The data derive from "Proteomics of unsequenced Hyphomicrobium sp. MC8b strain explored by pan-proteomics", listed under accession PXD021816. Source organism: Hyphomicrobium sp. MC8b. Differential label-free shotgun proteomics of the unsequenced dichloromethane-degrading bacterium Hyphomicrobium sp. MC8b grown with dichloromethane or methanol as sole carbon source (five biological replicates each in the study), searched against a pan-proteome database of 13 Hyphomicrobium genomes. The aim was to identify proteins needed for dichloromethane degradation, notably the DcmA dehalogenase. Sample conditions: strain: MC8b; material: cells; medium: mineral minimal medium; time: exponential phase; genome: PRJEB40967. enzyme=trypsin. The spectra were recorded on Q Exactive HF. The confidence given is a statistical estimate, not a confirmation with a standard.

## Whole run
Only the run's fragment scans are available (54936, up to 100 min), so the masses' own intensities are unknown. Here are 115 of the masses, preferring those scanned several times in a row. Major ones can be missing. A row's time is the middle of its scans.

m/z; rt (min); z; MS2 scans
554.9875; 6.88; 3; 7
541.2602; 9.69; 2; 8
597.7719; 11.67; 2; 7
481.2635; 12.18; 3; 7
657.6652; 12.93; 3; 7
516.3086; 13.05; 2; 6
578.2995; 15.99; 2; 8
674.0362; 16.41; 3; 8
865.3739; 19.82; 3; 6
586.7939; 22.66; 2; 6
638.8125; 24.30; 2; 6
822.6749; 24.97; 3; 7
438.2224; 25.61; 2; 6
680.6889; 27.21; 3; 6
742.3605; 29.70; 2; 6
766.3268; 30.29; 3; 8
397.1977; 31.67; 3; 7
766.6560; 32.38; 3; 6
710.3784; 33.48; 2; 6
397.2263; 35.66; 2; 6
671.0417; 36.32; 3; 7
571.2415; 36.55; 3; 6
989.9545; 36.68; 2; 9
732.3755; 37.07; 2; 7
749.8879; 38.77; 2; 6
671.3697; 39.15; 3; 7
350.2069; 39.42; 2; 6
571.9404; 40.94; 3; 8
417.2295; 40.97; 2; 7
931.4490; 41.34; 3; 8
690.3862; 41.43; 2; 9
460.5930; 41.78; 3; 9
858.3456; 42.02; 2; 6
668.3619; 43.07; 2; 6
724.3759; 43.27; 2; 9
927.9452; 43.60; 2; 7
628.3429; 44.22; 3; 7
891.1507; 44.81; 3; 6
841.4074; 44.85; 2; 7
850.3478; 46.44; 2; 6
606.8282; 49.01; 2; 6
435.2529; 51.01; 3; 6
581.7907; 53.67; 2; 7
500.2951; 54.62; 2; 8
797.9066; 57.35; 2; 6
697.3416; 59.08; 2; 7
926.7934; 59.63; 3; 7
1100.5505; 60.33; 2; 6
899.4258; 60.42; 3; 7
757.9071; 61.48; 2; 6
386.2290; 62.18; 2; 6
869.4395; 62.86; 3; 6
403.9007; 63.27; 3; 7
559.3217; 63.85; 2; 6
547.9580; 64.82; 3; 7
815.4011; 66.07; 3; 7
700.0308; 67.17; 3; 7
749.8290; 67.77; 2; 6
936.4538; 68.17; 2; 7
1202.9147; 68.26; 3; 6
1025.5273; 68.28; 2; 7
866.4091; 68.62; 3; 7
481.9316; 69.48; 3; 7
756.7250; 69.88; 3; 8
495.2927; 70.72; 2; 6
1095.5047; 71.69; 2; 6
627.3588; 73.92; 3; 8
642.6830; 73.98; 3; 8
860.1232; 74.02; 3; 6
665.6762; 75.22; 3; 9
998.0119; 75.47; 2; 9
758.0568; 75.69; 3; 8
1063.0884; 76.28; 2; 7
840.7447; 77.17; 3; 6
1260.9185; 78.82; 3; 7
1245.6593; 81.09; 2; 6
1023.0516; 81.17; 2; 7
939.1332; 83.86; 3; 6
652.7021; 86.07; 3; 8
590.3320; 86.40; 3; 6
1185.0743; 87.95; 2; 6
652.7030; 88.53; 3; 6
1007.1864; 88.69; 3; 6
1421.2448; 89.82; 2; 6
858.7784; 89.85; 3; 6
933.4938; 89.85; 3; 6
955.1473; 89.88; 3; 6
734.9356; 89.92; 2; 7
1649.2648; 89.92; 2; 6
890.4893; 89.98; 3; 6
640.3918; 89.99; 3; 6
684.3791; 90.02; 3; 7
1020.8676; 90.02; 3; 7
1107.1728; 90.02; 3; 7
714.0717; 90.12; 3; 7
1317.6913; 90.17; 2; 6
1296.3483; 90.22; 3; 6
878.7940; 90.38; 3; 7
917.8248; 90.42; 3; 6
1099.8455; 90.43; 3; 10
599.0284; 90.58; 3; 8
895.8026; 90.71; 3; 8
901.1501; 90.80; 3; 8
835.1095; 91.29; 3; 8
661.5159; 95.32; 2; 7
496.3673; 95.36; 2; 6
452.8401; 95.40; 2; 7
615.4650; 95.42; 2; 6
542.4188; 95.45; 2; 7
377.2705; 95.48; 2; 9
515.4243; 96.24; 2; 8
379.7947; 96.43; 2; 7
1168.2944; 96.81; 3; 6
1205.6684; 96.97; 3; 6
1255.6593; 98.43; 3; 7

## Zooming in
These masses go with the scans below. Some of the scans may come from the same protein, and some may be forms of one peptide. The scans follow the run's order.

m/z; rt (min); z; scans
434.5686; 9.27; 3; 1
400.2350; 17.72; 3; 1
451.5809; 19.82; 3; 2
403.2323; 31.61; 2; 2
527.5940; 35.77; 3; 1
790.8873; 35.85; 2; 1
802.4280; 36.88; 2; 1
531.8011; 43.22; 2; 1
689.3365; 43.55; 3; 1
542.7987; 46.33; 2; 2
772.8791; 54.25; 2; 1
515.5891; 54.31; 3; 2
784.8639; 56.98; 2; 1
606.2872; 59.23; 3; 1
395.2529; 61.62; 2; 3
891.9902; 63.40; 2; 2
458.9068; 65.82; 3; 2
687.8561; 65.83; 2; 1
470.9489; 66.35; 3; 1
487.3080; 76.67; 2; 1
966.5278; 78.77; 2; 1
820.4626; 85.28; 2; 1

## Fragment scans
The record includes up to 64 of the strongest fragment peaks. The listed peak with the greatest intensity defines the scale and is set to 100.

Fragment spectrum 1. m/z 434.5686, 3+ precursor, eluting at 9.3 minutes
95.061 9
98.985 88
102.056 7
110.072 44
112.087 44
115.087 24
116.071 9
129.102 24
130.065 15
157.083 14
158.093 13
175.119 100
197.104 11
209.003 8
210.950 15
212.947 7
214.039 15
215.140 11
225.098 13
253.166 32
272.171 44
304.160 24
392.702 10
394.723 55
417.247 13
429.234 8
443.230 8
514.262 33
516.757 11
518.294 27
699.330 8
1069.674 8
Peak labels:
ion	m/z
imm(E)	102.056
imm(R-NH3)	112.087
y1-NH3	158.093
y1	175.119
TI internal	215.140
b2-NH3	253.166
y2	304.160
y7^2+	394.723
y3	417.247
b8^2+	443.230
b4	514.262
y9^2+	516.757
y4	518.294
Match: LREDGGRTIER (prob. 99%)

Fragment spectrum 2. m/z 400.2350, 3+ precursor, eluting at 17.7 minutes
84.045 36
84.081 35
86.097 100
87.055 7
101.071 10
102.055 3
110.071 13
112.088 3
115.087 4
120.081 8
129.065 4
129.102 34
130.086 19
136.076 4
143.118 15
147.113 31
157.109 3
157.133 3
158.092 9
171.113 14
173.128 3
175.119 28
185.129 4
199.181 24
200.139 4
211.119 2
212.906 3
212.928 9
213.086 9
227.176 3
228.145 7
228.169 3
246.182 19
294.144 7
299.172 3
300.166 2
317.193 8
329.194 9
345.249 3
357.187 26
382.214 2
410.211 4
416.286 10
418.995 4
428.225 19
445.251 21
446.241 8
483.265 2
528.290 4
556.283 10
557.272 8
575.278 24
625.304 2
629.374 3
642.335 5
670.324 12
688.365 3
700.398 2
Peak labels:
ion	m/z
imm(E-H2O)	84.045
imm(K-NH3)	84.081
imm(L/I)	86.097
imm(N)	87.055
imm(Q)	101.071
imm(E)	102.055
imm(R-NH3)	112.088
y1-H2O	129.102
y1-NH3	130.086
AV-CO internal	143.118
y1	147.113
IA-CO internal	157.133
AV internal	171.113
y3^2+	173.128
IA internal	185.129
b2-NH3	211.119
b2	228.145
y2-H2O	228.169
y2	246.182
NIA internal	299.172
a3	329.194
y3	345.249
b3	357.187
b4-H2O	410.211
y4	416.286
b4	428.225
a5	528.290
b5	556.283
a6	642.335
b6	670.324
Match: RAEAQNIAVVK (prob. 99%)

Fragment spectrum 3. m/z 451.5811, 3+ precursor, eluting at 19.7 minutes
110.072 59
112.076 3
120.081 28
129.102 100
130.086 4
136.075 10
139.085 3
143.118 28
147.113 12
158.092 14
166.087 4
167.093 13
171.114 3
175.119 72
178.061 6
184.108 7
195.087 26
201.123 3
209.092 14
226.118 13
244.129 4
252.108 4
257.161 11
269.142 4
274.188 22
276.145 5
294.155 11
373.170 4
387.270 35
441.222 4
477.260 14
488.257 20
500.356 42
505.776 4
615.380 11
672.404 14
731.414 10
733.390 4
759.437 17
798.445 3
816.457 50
Peak labels:
ion	m/z
imm(H)	110.072
y1-NH3	158.092
GH-CO internal	167.093
y1	175.119
GH internal	195.087
b2-H2O	226.118
b2	244.129
GHG internal	252.108
y2-NH3	257.161
b5^2+	269.142
y2	274.188
VGH internal	294.155
SGDL internal	373.170
y3	387.270
y9^2+	477.260
y4	500.356
y10^2+	505.776
y5	615.380
y6	672.404
y7	759.437
y8-H2O	798.445
y8	816.457
Match: DKVGHGSGDLIVR (prob. 95%)

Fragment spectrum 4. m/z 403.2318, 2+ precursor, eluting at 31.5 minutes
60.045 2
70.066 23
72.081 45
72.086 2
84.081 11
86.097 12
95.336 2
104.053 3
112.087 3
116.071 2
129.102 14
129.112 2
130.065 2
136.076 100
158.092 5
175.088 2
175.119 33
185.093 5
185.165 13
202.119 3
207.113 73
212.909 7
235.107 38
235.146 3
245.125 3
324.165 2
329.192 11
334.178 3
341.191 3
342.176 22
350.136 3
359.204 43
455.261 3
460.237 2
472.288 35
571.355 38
Peak labels:
ion	m/z
imm(S)	60.045
imm(P)	70.066
imm(V)	72.081
imm(L/I)	86.097
imm(R-NH3)	112.087
imm(R)	129.112
imm(Y)	136.076
y1-NH3	158.092
y1	175.119
PS internal	185.093
a2	207.113
b2	235.107
y2-NH3	245.125
b3	334.178
y3-H2O	341.191
y3-NH3	342.176
y3	359.204
y4-NH3	455.261
y4	472.288
y5	571.355
Match: AYVLPSR (prob. 95%)

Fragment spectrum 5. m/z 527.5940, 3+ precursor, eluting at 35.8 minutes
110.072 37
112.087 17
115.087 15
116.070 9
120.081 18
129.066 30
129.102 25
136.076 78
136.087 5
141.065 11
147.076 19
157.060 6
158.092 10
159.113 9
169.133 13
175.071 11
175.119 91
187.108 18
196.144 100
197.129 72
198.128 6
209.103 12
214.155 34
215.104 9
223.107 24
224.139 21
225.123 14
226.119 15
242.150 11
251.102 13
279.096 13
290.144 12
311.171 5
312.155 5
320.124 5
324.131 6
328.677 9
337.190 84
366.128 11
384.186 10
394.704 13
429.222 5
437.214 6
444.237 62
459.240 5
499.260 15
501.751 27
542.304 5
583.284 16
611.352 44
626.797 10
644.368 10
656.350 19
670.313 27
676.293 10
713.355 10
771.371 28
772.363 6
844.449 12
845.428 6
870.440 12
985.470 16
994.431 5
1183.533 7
Peak labels:
ion	m/z
imm(R-NH3)	112.087
imm(Y)	136.076
SS-CO internal	147.076
SS-H2O internal	157.060
y1-NH3	158.092
SS internal	175.071
y1	175.119
DV-CO internal	187.108
a2	214.155
DV internal	215.104
SY-CO internal	223.107
b2-H2O	224.139
b2-NH3	225.123
b2	242.150
SY internal	251.102
YD internal	279.096
y2	290.144
b3-H2O	311.171
b3-NH3	312.155
y5-NH3^2+	328.677
y5^2+	337.190
SYD internal	366.128
y6^2+	394.704
y3-NH3	429.222
y7^2+	444.237
DNIR internal	499.260
y8^2+	501.751
y4-NH3	542.304
y9^2+	583.284
y10^2+	626.797
y5-NH3	656.350
y11^2+	670.313
b6-H2O	676.293
y6-NH3	771.371
y7-NH3	870.440
y8-NH3	985.470
Match: QLSSYDVDNIRDR (prob. 99%)

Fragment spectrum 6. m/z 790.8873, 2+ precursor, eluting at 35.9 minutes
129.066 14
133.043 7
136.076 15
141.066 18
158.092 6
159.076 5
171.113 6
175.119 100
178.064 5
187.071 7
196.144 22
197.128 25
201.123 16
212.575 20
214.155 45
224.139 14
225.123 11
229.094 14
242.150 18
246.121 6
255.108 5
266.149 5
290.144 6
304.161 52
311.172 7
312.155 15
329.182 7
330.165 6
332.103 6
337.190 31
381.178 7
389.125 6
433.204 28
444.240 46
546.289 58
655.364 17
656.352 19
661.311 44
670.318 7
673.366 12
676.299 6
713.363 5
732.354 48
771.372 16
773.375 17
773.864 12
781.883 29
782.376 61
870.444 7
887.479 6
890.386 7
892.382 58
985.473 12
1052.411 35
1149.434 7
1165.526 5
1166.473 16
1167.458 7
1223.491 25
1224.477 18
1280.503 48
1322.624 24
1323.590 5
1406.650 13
The same neutral mass as scan 5, in a different charge state and at about the same time. Recurring here: scan 5's b2, y1, y2, y7^2+ and y11^2+.
Peak labels:
ion	m/z
imm(Y)	136.076
y1-NH3	158.092
y1	175.119
LS internal	201.123
a2	214.155
b2-H2O	224.139
b2-NH3	225.123
b2	242.150
y2	290.144
b3-H2O	311.172
b3-NH3	312.155
b3	329.182
y7^2+	444.240
y5-H2O	655.364
y5-NH3	656.352
y11-H2O^2+	661.311
y11^2+	670.318
y5	673.366
b6-H2O	676.299
y6-NH3	771.372
p-H2O^2+	781.883
p-NH3^2+	782.376
y7-NH3	870.444
y7	887.479
b8-H2O	890.386
y8-NH3	985.473
b12	1406.650
Match: QLSSYDVDNIRDR (prob. 99%)

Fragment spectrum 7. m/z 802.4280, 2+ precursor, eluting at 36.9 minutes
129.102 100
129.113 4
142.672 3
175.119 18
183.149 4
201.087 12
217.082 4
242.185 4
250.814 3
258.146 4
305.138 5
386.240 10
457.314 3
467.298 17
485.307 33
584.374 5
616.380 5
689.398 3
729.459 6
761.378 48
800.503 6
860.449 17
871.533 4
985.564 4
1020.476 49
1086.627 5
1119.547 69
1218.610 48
Peak labels:
ion	m/z
imm(R)	129.113
y1	175.119
EA internal	201.087
SE internal	217.082
LK internal	242.185
b3	258.146
b4	386.240
a5	457.314
b5-H2O	467.298
b5	485.307
b6	584.374
y7	761.378
y8	860.449
y9	1020.476
y10	1119.547
y11	1218.610
Match: SGLKVVC[+57.0215]VPTSEATR (prob. 99%)

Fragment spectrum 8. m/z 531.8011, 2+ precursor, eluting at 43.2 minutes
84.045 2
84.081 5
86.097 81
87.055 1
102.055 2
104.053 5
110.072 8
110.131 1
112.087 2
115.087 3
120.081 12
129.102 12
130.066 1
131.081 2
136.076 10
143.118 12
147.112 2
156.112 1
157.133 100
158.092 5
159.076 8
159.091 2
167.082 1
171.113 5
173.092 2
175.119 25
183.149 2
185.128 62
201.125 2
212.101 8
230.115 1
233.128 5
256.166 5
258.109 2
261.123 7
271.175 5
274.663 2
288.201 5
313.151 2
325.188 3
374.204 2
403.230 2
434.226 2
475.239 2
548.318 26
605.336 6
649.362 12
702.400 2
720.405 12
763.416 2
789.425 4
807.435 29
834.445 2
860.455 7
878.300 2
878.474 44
Peak labels:
ion	m/z
imm(L/I)	86.097
imm(R-NH3)	112.087
imm(F)	120.081
AS-CO internal	131.081
a2	157.133
y1-NH3	158.092
AS internal	159.076
AT internal	173.092
y1	175.119
b2	185.128
ASA-H2O internal	212.101
ASA internal	230.115
P[+15.9949]F-CO internal	233.128
b3	256.166
P[+15.9949]F internal	261.123
y2-NH3	271.175
y2	288.201
y5^2+	325.188
y4	548.318
y5	649.362
y6-H2O	702.400
y6	720.405
y7-H2O	789.425
y7	807.435
y8-H2O	860.455
y8	878.474
Match: ALASATP[+15.9949]FLR (prob. 75%); alternatively none of these (prob. 25%)

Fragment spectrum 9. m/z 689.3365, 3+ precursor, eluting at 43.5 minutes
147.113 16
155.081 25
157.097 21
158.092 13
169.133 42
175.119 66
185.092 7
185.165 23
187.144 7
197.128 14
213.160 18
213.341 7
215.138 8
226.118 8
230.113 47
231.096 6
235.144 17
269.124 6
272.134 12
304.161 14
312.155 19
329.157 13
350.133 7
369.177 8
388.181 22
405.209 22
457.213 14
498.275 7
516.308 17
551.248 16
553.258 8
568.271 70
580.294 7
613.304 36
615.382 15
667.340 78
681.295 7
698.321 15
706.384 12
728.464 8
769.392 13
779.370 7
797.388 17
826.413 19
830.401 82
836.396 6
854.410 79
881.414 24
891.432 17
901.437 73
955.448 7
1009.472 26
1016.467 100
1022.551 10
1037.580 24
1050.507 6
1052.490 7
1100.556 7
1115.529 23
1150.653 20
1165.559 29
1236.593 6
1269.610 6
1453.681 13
Peak labels:
ion	m/z
GP internal	155.081
b2	157.097
y1-NH3	158.092
PV-CO internal	169.133
y1	175.119
PS internal	185.092
PV internal	197.128
TE internal	231.096
RD internal	272.134
y2	304.161
PVD internal	312.155
GRD internal	329.157
DAY internal	350.133
GPVD internal	369.177
y3-NH3	388.181
y3	405.209
QGRD internal	457.213
b5	498.275
y4-NH3	551.248
PSGPVD internal	553.258
y4	568.271
b6	613.304
y5	667.340
a8	769.392
b8-H2O	779.370
b8	797.388
a9	826.413
y6	830.401
b9-H2O	836.396
b9	854.410
y16^2+	891.432
y7	901.437
y17^2+	955.448
y8	1016.467
y9	1115.529
b12	1165.559
b13	1236.593
y11	1269.610
y13	1453.681
Match: GVQGRDPSGPVDAYVYTER (prob. 99%)

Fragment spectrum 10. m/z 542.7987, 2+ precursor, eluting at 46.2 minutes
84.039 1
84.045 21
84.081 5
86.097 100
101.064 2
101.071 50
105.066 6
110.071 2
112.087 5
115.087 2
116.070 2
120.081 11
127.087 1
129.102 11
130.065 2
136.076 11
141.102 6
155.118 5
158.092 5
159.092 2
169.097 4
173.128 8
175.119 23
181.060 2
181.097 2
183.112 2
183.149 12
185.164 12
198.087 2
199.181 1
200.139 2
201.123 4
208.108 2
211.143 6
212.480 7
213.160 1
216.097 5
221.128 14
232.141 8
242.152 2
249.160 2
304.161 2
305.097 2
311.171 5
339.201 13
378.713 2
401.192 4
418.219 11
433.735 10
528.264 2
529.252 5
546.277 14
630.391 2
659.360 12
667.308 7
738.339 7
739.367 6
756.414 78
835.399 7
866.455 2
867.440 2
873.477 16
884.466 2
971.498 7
Peak labels:
ion	m/z
imm(Q-NH3)	84.045
imm(L/I)	86.097
imm(Q)	101.071
imm(R-NH3)	112.087
y1-NH3	158.092
imm(W)	159.092
a2	173.128
y1	175.119
b2-H2O	183.112
PI-CO internal	183.149
SQ-H2O internal	198.087
b2	201.123
PI internal	211.143
SQ internal	216.097
y2	232.141
IQ internal	242.152
b3-H2O	311.171
QPI internal	339.201
y6^2+	378.713
y3-NH3	401.192
y3	418.219
y4-H2O	528.264
y4-NH3	529.252
y4	546.277
y5	659.360
y6	756.414
y7-NH3	867.440
y7	884.466
y8	971.498
Match: ISQPIQWGR (prob. 99%)

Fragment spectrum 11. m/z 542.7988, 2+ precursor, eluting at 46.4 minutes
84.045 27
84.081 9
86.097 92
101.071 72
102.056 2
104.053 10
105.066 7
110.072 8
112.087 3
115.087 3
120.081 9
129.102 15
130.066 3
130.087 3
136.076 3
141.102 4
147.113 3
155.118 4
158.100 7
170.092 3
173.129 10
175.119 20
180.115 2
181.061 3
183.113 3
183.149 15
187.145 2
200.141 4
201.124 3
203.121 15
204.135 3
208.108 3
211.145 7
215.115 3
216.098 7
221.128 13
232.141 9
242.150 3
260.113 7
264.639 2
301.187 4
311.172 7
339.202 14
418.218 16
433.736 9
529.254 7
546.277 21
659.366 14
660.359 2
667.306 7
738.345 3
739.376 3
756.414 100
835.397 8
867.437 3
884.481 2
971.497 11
Same precursor as scan 10 and at about the same time. Recurring here: that scan's y1, y2, y3, y4, y5, y6, y7 and y8.
Peak labels:
ion	m/z
imm(Q-NH3)	84.045
imm(L/I)	86.097
imm(Q)	101.071
imm(R-NH3)	112.087
a2	173.129
y1	175.119
b2-H2O	183.113
PI-CO internal	183.149
b2	201.124
PI internal	211.145
y2-NH3	215.115
SQ internal	216.098
y2	232.141
IQ internal	242.150
a3	301.187
b3-H2O	311.172
QPI internal	339.202
y3	418.218
y4-NH3	529.254
y4	546.277
y5	659.366
y6-NH3	739.376
y6	756.414
y7-NH3	867.437
y7	884.481
y8	971.497
Match: ISQPIQWGR (prob. 99%)

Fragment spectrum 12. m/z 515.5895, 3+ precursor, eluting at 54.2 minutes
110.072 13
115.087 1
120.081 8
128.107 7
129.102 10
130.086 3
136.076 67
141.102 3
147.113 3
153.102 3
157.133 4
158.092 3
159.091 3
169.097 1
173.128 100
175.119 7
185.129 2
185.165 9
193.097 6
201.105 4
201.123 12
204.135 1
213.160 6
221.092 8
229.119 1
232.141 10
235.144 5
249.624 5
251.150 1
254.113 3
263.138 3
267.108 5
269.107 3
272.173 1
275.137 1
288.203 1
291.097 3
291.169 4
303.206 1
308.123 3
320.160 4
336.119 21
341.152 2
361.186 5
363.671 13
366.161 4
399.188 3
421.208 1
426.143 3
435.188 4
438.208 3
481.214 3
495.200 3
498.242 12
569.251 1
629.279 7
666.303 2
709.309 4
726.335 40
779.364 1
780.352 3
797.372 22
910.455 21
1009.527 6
Peak labels:
ion	m/z
imm(H)	110.072
imm(Y)	136.076
AP-CO internal	141.102
LA-CO internal	157.133
y1-NH3	158.092
AP internal	169.097
a2	173.128
y1	175.119
LA internal	185.129
VL-CO internal	185.165
GY-CO internal	193.097
b2	201.123
VL internal	213.160
GY internal	221.092
LD internal	229.119
y2	232.141
YV-CO internal	235.144
y4^2+	249.624
YV internal	263.138
HE internal	267.108
MH internal	269.107
GYV internal	320.160
DGY internal	336.119
y3	361.186
y6^2+	363.671
PMH internal	366.161
y7^2+	399.188
DGYV internal	435.188
y4-NH3	481.214
PMHE internal	495.200
y4	498.242
y5	629.279
y6-NH3	709.309
y6	726.335
y7-H2O	779.364
y7-NH3	780.352
y7	797.372
y8	910.455
y9	1009.527
Match: SLDGYVLAPMHEGR (prob. 99%)

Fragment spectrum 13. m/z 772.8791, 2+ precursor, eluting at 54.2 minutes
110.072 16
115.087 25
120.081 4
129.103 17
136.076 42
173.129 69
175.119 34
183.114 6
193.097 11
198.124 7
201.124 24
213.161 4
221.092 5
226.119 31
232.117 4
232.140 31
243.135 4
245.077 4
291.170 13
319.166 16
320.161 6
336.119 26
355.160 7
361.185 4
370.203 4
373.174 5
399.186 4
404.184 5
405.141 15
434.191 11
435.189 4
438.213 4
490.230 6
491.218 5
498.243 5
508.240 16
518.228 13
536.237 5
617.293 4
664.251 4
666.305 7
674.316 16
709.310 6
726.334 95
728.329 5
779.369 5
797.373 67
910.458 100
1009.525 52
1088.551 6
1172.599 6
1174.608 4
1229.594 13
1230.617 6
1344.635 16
The same neutral mass as scan 12, in a different charge state and at about the same time. Shared peaks include scan 12's y2, y3, y4, y6, y7, y7^2+, y8 and y9.
Peak labels:
ion	m/z
imm(H)	110.072
imm(Y)	136.076
a2	173.129
y1	175.119
b2-H2O	183.114
GY-CO internal	193.097
b2	201.124
VL internal	213.161
GY internal	221.092
y2	232.140
GYV internal	320.161
DGY internal	336.119
b4-H2O	355.160
y3	361.185
b4	373.174
y7^2+	399.186
DGYV internal	435.189
y4	498.243
a5	508.240
b5-H2O	518.228
b5	536.237
b6-H2O	617.293
y6-NH3	709.310
y6	726.334
y7-H2O	779.369
y7	797.373
y8	910.458
y9	1009.525
y10	1172.599
y11	1229.594
y12	1344.635
Match: SLDGYVLAPMHEGR (prob. 99%)

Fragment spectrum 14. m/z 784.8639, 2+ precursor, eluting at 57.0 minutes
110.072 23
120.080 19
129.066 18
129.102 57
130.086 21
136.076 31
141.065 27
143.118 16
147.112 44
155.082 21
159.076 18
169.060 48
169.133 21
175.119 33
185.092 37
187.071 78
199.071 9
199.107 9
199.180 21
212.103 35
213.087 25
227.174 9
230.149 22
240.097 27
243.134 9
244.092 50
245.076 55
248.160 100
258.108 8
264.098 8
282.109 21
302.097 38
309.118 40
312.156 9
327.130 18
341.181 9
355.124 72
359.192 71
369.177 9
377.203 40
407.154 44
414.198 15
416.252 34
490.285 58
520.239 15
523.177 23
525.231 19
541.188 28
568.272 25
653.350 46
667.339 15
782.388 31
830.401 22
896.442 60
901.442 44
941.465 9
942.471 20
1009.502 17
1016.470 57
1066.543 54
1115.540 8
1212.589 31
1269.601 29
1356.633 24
Relative to scan 9, the neutral mass is about 497.27 Da lighter. Shared peaks include scan 9's y1, y4, y5, y6, y7, y8, y9 and y11.
Peak labels:
ion	m/z
imm(Y)	136.076
y1	175.119
a2	185.092
b2	213.087
b3-H2O	282.109
PVD internal	312.156
SGPV internal	341.181
GPVD internal	369.177
y4	568.272
y5	667.339
y6	830.401
y7	901.442
y8	1016.470
y9	1115.540
y10	1212.589
y11	1269.601
y12	1356.633
Match: DPSGPVDAYVYTER (prob. 99%)

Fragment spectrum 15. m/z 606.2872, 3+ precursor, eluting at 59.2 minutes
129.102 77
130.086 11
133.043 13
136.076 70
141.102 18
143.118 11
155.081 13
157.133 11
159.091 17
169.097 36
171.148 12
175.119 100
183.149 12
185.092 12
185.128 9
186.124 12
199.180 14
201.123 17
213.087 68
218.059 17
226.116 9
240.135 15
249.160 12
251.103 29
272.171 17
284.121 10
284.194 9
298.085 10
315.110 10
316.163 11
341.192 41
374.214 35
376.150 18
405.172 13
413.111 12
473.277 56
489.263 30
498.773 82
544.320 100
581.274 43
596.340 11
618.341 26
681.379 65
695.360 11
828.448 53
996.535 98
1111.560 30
Peak labels:
ion	m/z
a1	133.043
imm(Y)	136.076
PA-CO internal	141.102
GP internal	155.081
PA internal	169.097
y1	175.119
PD-CO internal	185.092
PD internal	213.087
b2	218.059
b3	315.110
PAF internal	316.163
y7^2+	341.192
y4	374.214
PDY internal	376.150
y10^2+	498.773
y6	544.320
y7	681.379
y8	828.448
y10	996.535
y11	1111.560
Match: C[+57.0215]GPDYIDPAFHVAAAGR (prob. 98%)

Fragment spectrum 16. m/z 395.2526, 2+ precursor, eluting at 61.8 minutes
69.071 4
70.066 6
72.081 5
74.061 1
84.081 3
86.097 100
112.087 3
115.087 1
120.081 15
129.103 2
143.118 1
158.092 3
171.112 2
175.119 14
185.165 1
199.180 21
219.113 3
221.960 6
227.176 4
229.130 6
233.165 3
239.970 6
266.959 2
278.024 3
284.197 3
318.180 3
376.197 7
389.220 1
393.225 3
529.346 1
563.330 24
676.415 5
Peak labels:
ion	m/z
imm(L/I)	86.097
imm(R-NH3)	112.087
imm(F)	120.081
LG-CO internal	143.118
y1-NH3	158.092
LG internal	171.112
y1	175.119
a2	199.180
FA internal	219.113
b2	227.176
y2-NH3	229.130
b3	284.197
GIF internal	318.180
y3-NH3	376.197
GIFA internal	389.220
y3	393.225
y5	563.330
y6	676.415
Match: ILGIFAR (prob. 98%)

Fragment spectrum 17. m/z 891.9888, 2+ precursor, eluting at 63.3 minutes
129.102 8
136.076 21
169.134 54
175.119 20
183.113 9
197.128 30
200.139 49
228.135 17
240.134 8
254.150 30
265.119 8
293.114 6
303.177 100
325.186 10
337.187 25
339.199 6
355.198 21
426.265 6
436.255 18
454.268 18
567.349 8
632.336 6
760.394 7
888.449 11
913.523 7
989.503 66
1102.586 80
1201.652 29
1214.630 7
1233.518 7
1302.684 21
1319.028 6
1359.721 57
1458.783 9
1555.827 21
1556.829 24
Peak labels: nothing assigned
Match: no confident match

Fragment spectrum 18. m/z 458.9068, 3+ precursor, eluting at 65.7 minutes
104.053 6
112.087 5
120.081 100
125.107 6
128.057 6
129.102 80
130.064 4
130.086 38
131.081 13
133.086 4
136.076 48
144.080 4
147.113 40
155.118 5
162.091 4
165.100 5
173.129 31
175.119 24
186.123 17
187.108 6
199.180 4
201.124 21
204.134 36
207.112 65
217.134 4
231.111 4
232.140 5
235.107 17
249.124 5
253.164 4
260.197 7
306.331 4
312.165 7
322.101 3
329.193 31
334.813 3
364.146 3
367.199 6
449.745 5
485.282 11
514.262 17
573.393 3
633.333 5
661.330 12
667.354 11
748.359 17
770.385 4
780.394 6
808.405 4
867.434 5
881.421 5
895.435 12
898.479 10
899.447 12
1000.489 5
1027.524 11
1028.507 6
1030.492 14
Peak labels:
ion	m/z
imm(R-NH3)	112.087
imm(F)	120.081
y1-H2O	129.102
y1-NH3	130.086
imm(Y)	136.076
y1	147.113
a2	173.129
y2-H2O	186.123
y2-NH3	187.108
b2	201.124
y2	204.134
SF-CO internal	207.112
SF internal	235.107
y4-NH3^2+	249.124
y3	367.199
y7^2+	449.745
y4	514.262
y7	898.479
y8	1027.524
Match: LSFEIRDFYGK (prob. 99%)

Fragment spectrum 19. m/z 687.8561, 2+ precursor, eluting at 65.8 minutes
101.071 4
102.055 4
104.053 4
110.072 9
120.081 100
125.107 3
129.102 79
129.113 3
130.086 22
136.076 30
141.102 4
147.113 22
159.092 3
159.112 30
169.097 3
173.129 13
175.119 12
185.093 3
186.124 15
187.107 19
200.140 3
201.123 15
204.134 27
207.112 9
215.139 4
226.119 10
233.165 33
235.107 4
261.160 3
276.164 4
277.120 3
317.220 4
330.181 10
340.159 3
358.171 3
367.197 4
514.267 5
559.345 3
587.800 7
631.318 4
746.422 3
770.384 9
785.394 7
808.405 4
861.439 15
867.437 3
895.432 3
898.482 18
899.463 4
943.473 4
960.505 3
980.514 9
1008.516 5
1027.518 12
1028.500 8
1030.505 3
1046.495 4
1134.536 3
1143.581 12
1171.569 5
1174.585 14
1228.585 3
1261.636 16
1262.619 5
The same neutral mass as scan 18, in a different charge state and at about the same time. The peaks in common include that scan's b2, y1, y2, y3, y4, y7 and y8.
Peak labels:
ion	m/z
imm(E)	102.055
imm(F)	120.081
y1-H2O	129.102
imm(R)	129.113
y1-NH3	130.086
imm(Y)	136.076
y1	147.113
a2	173.129
y2-H2O	186.124
y2-NH3	187.107
b2	201.123
y2	204.134
SF-CO internal	207.112
SF internal	235.107
FE internal	277.120
b3-H2O	330.181
y3	367.197
y4	514.267
y9^2+	587.800
y10^2+	631.318
b6	746.422
y6	785.394
b7	861.439
y7	898.482
a8	980.514
b8	1008.516
y8	1027.518
a9	1143.581
b9	1171.569
y9	1174.585
b10	1228.585
y10	1261.636
Match: LSFEIRDFYGK (prob. 99%)

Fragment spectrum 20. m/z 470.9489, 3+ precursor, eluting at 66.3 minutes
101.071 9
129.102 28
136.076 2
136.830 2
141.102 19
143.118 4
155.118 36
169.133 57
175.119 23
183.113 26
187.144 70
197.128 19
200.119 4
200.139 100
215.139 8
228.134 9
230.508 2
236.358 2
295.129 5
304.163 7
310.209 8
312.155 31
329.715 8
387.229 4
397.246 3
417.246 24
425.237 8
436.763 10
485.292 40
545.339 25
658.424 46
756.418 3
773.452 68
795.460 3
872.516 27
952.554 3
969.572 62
Peak labels:
ion	m/z
PV-CO internal	169.133
y1	175.119
IT-CO internal	187.144
PV internal	197.128
y3-H2O^2+	200.119
a2	200.139
IT internal	215.139
b2	228.134
y2	304.163
LPV internal	310.209
b3-NH3	312.155
y5^2+	329.715
y6^2+	387.229
y3	417.246
b4-NH3	425.237
y7^2+	436.763
y8^2+	485.292
y4	545.339
y5	658.424
y6-NH3	756.418
y6	773.452
y7	872.516
y8-NH3	952.554
y8	969.572
Match: NITLPVDLKLER (prob. 65%); alternatively NLTLPVDLKLER (prob. 30%)

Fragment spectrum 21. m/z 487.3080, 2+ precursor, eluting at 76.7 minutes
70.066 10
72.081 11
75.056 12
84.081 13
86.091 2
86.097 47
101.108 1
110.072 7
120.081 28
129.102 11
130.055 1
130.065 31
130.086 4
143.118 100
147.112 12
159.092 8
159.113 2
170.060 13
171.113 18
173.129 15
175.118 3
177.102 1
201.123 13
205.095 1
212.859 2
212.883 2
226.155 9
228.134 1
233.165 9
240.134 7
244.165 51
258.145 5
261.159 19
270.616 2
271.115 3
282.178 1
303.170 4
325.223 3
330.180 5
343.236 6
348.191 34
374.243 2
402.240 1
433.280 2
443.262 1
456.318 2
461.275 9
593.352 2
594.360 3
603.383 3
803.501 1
Peak labels:
ion	m/z
imm(P)	70.066
imm(V)	72.081
imm(K-NH3)	84.081
imm(L/I)	86.097
imm(K)	101.108
imm(F)	120.081
y1-H2O	129.102
y1-NH3	130.086
a2	143.118
y1	147.112
b2	171.113
IS-CO internal	173.129
IS internal	201.123
y2-H2O	226.155
LF-CO internal	233.165
b3-H2O	240.134
y2	244.165
b3	258.145
LF internal	261.159
y3-H2O	325.223
SLF-H2O internal	330.180
y3	343.236
SLF internal	348.191
LFL internal	374.243
y4	456.318
ISLF internal	461.275
y5	603.383
y7	803.501
Match: GISLFLVPK (prob. 99%)

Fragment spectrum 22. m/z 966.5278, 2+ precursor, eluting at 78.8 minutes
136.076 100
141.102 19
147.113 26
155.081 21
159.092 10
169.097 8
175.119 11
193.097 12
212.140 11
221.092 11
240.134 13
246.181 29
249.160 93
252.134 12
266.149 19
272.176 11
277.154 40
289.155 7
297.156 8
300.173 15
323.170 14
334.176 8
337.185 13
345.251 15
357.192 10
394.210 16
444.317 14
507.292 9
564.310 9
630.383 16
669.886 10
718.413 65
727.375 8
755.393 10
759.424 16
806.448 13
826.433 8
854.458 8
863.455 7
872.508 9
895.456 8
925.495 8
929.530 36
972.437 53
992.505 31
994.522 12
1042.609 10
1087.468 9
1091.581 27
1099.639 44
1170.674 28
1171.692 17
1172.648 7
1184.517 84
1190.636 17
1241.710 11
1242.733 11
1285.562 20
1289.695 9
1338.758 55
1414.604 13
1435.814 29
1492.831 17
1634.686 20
Peak labels:
ion	m/z
imm(Y)	136.076
PA-CO internal	141.102
y1	147.113
GP internal	155.081
PA internal	169.097
YG-CO internal	193.097
YG internal	221.092
PAA internal	240.134
y2	246.181
a2	249.160
GPP internal	252.134
PPA internal	266.149
b2	277.154
PAAG internal	297.156
GPPA internal	323.170
LYG internal	334.176
PPAA internal	337.185
y3	345.251
PPAAG internal	394.210
y4	444.317
PPAAGL internal	507.292
y6	630.383
y14^2+	669.886
y15^2+	718.413
y7	759.424
y8	872.508
y9	929.530
y10	1042.609
y11	1099.639
y12	1170.674
y13	1241.710
y14	1338.758
y15	1435.814
y16	1492.831
Match: YLYGPPAAGLGIEGEVVVK (prob. 65%); alternatively YLYGPPAAGLGLEGEVVVK (prob. 30%)
Probable co-eluting peptide: IWGYETPDGSFAQFC[+57.0215]R/2 at m/z 967.43, with y1 175.119, b2 300.173, b3 357.192, y8 972.437, y9 1087.468, y10 1184.517, y11 1285.562, y12 1414.604, y14 1634.686

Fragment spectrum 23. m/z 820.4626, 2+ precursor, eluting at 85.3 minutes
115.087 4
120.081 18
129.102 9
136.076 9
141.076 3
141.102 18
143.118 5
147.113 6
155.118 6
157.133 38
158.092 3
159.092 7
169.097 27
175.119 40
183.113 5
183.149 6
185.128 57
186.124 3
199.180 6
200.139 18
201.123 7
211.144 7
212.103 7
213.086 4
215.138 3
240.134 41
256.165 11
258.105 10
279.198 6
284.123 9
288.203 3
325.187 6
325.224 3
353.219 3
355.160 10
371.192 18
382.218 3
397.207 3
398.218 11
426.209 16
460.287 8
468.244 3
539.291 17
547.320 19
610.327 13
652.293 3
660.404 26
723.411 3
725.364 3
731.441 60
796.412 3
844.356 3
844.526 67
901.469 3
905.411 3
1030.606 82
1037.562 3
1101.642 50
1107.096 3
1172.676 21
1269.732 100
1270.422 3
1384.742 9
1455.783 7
Peak labels:
ion	m/z
a2	157.133
y1-NH3	158.092
imm(W)	159.092
y1	175.119
b2	185.128
b3	256.165
ADP internal	284.123
y2	288.203
AADP internal	355.160
b4	371.192
b5	468.244
y10	1101.642
y11	1172.676
y12	1269.732
y14	1455.783
Match: LAADPATWLALSAAIR (prob. 90%)

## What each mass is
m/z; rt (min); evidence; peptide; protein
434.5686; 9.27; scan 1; LREDGGRTIER; Alpha-2-macroglobulin (A0A1I7MTJ3)
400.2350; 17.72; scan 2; RAEAQNIAVVK; AAA domain-containing protein (A0A1I7MTG9)
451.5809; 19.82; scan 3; DKVGHGSGDLIVR; Alpha-2-macroglobulin (A0A1I7MTJ3)
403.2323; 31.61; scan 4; AYVLPSR; Alpha-2-macroglobulin (A0A1I7MTJ3)
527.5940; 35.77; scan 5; QLSSYDVDNIRDR; Alpha-2-macroglobulin (A0A1I7MTJ3)
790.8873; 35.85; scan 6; QLSSYDVDNIRDR; Alpha-2-macroglobulin (A0A1I7MTJ3)
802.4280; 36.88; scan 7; SGLKVVC[+57.0215]VPTSEATR; rpiA
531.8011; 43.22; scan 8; ALASATP[+15.9949]FLR (uncertain); 3-methylmercaptopropionyl-CoA dehydrogenase (A0A1I7NGP7), if the peptide is right
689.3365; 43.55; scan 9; GVQGRDPSGPVDAYVYTER; Alpha-2-macroglobulin (A0A1I7MTJ3)
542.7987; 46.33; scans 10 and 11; ISQPIQWGR; Alpha-2-macroglobulin (A0A1I7MTJ3)
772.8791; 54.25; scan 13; SLDGYVLAPMHEGR; AAA domain-containing protein (A0A1I7MTG9)
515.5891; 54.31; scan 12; SLDGYVLAPMHEGR; AAA domain-containing protein (A0A1I7MTG9)
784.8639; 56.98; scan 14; DPSGPVDAYVYTER; Alpha-2-macroglobulin (A0A1I7MTJ3)
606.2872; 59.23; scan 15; C[+57.0215]GPDYIDPAFHVAAAGR; -
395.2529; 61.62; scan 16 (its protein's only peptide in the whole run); ILGIFAR; tRNA threonylcarbamoyladenosine biosynthesis protein TsaE (A0A1I7MV42) (rests on one peptide)
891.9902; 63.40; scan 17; not assigned; -
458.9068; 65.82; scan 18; LSFEIRDFYGK; Alpha-2-macroglobulin (A0A1I7MTJ3)
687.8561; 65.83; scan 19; LSFEIRDFYGK; Alpha-2-macroglobulin (A0A1I7MTJ3)
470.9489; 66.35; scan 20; NITLPVDLKLER (I or L uncertain); Alpha-2-macroglobulin (A0A1I7MTJ3)
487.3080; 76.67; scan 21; GISLFLVPK; 3-methylmercaptopropionyl-CoA dehydrogenase (A0A1I7NGP7)
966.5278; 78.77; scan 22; YLYGPPAAGLGIEGEVVVK (I or L uncertain); Alpha-2-macroglobulin (A0A1I7MTJ3)
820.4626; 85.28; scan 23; LAADPATWLALSAAIR; AAA domain-containing protein (A0A1I7MTG9)

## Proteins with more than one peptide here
- Scans 1, 3, 4, 5, 6, 9, 10, 11, 14, 18, 19, 20 and 22: 10 peptides of Alpha-2-macroglobulin (SAMN04488557_0061, A0A1I7MTJ3, Hyphomicrobium facile). These scans cover residues 286-292, 331-343, 501-519, 639-657, 721-743, 826-834, 1032-1042 and 1112-1124 of its 1787 residues.
- Scans 2, 12, 13 and 23: 3 peptides of AAA domain-containing protein (SAMN04488557_0033, A0A1I7MTG9, Hyphomicrobium facile). These scans cover residues 216-240 and 407-422 of its 570 residues.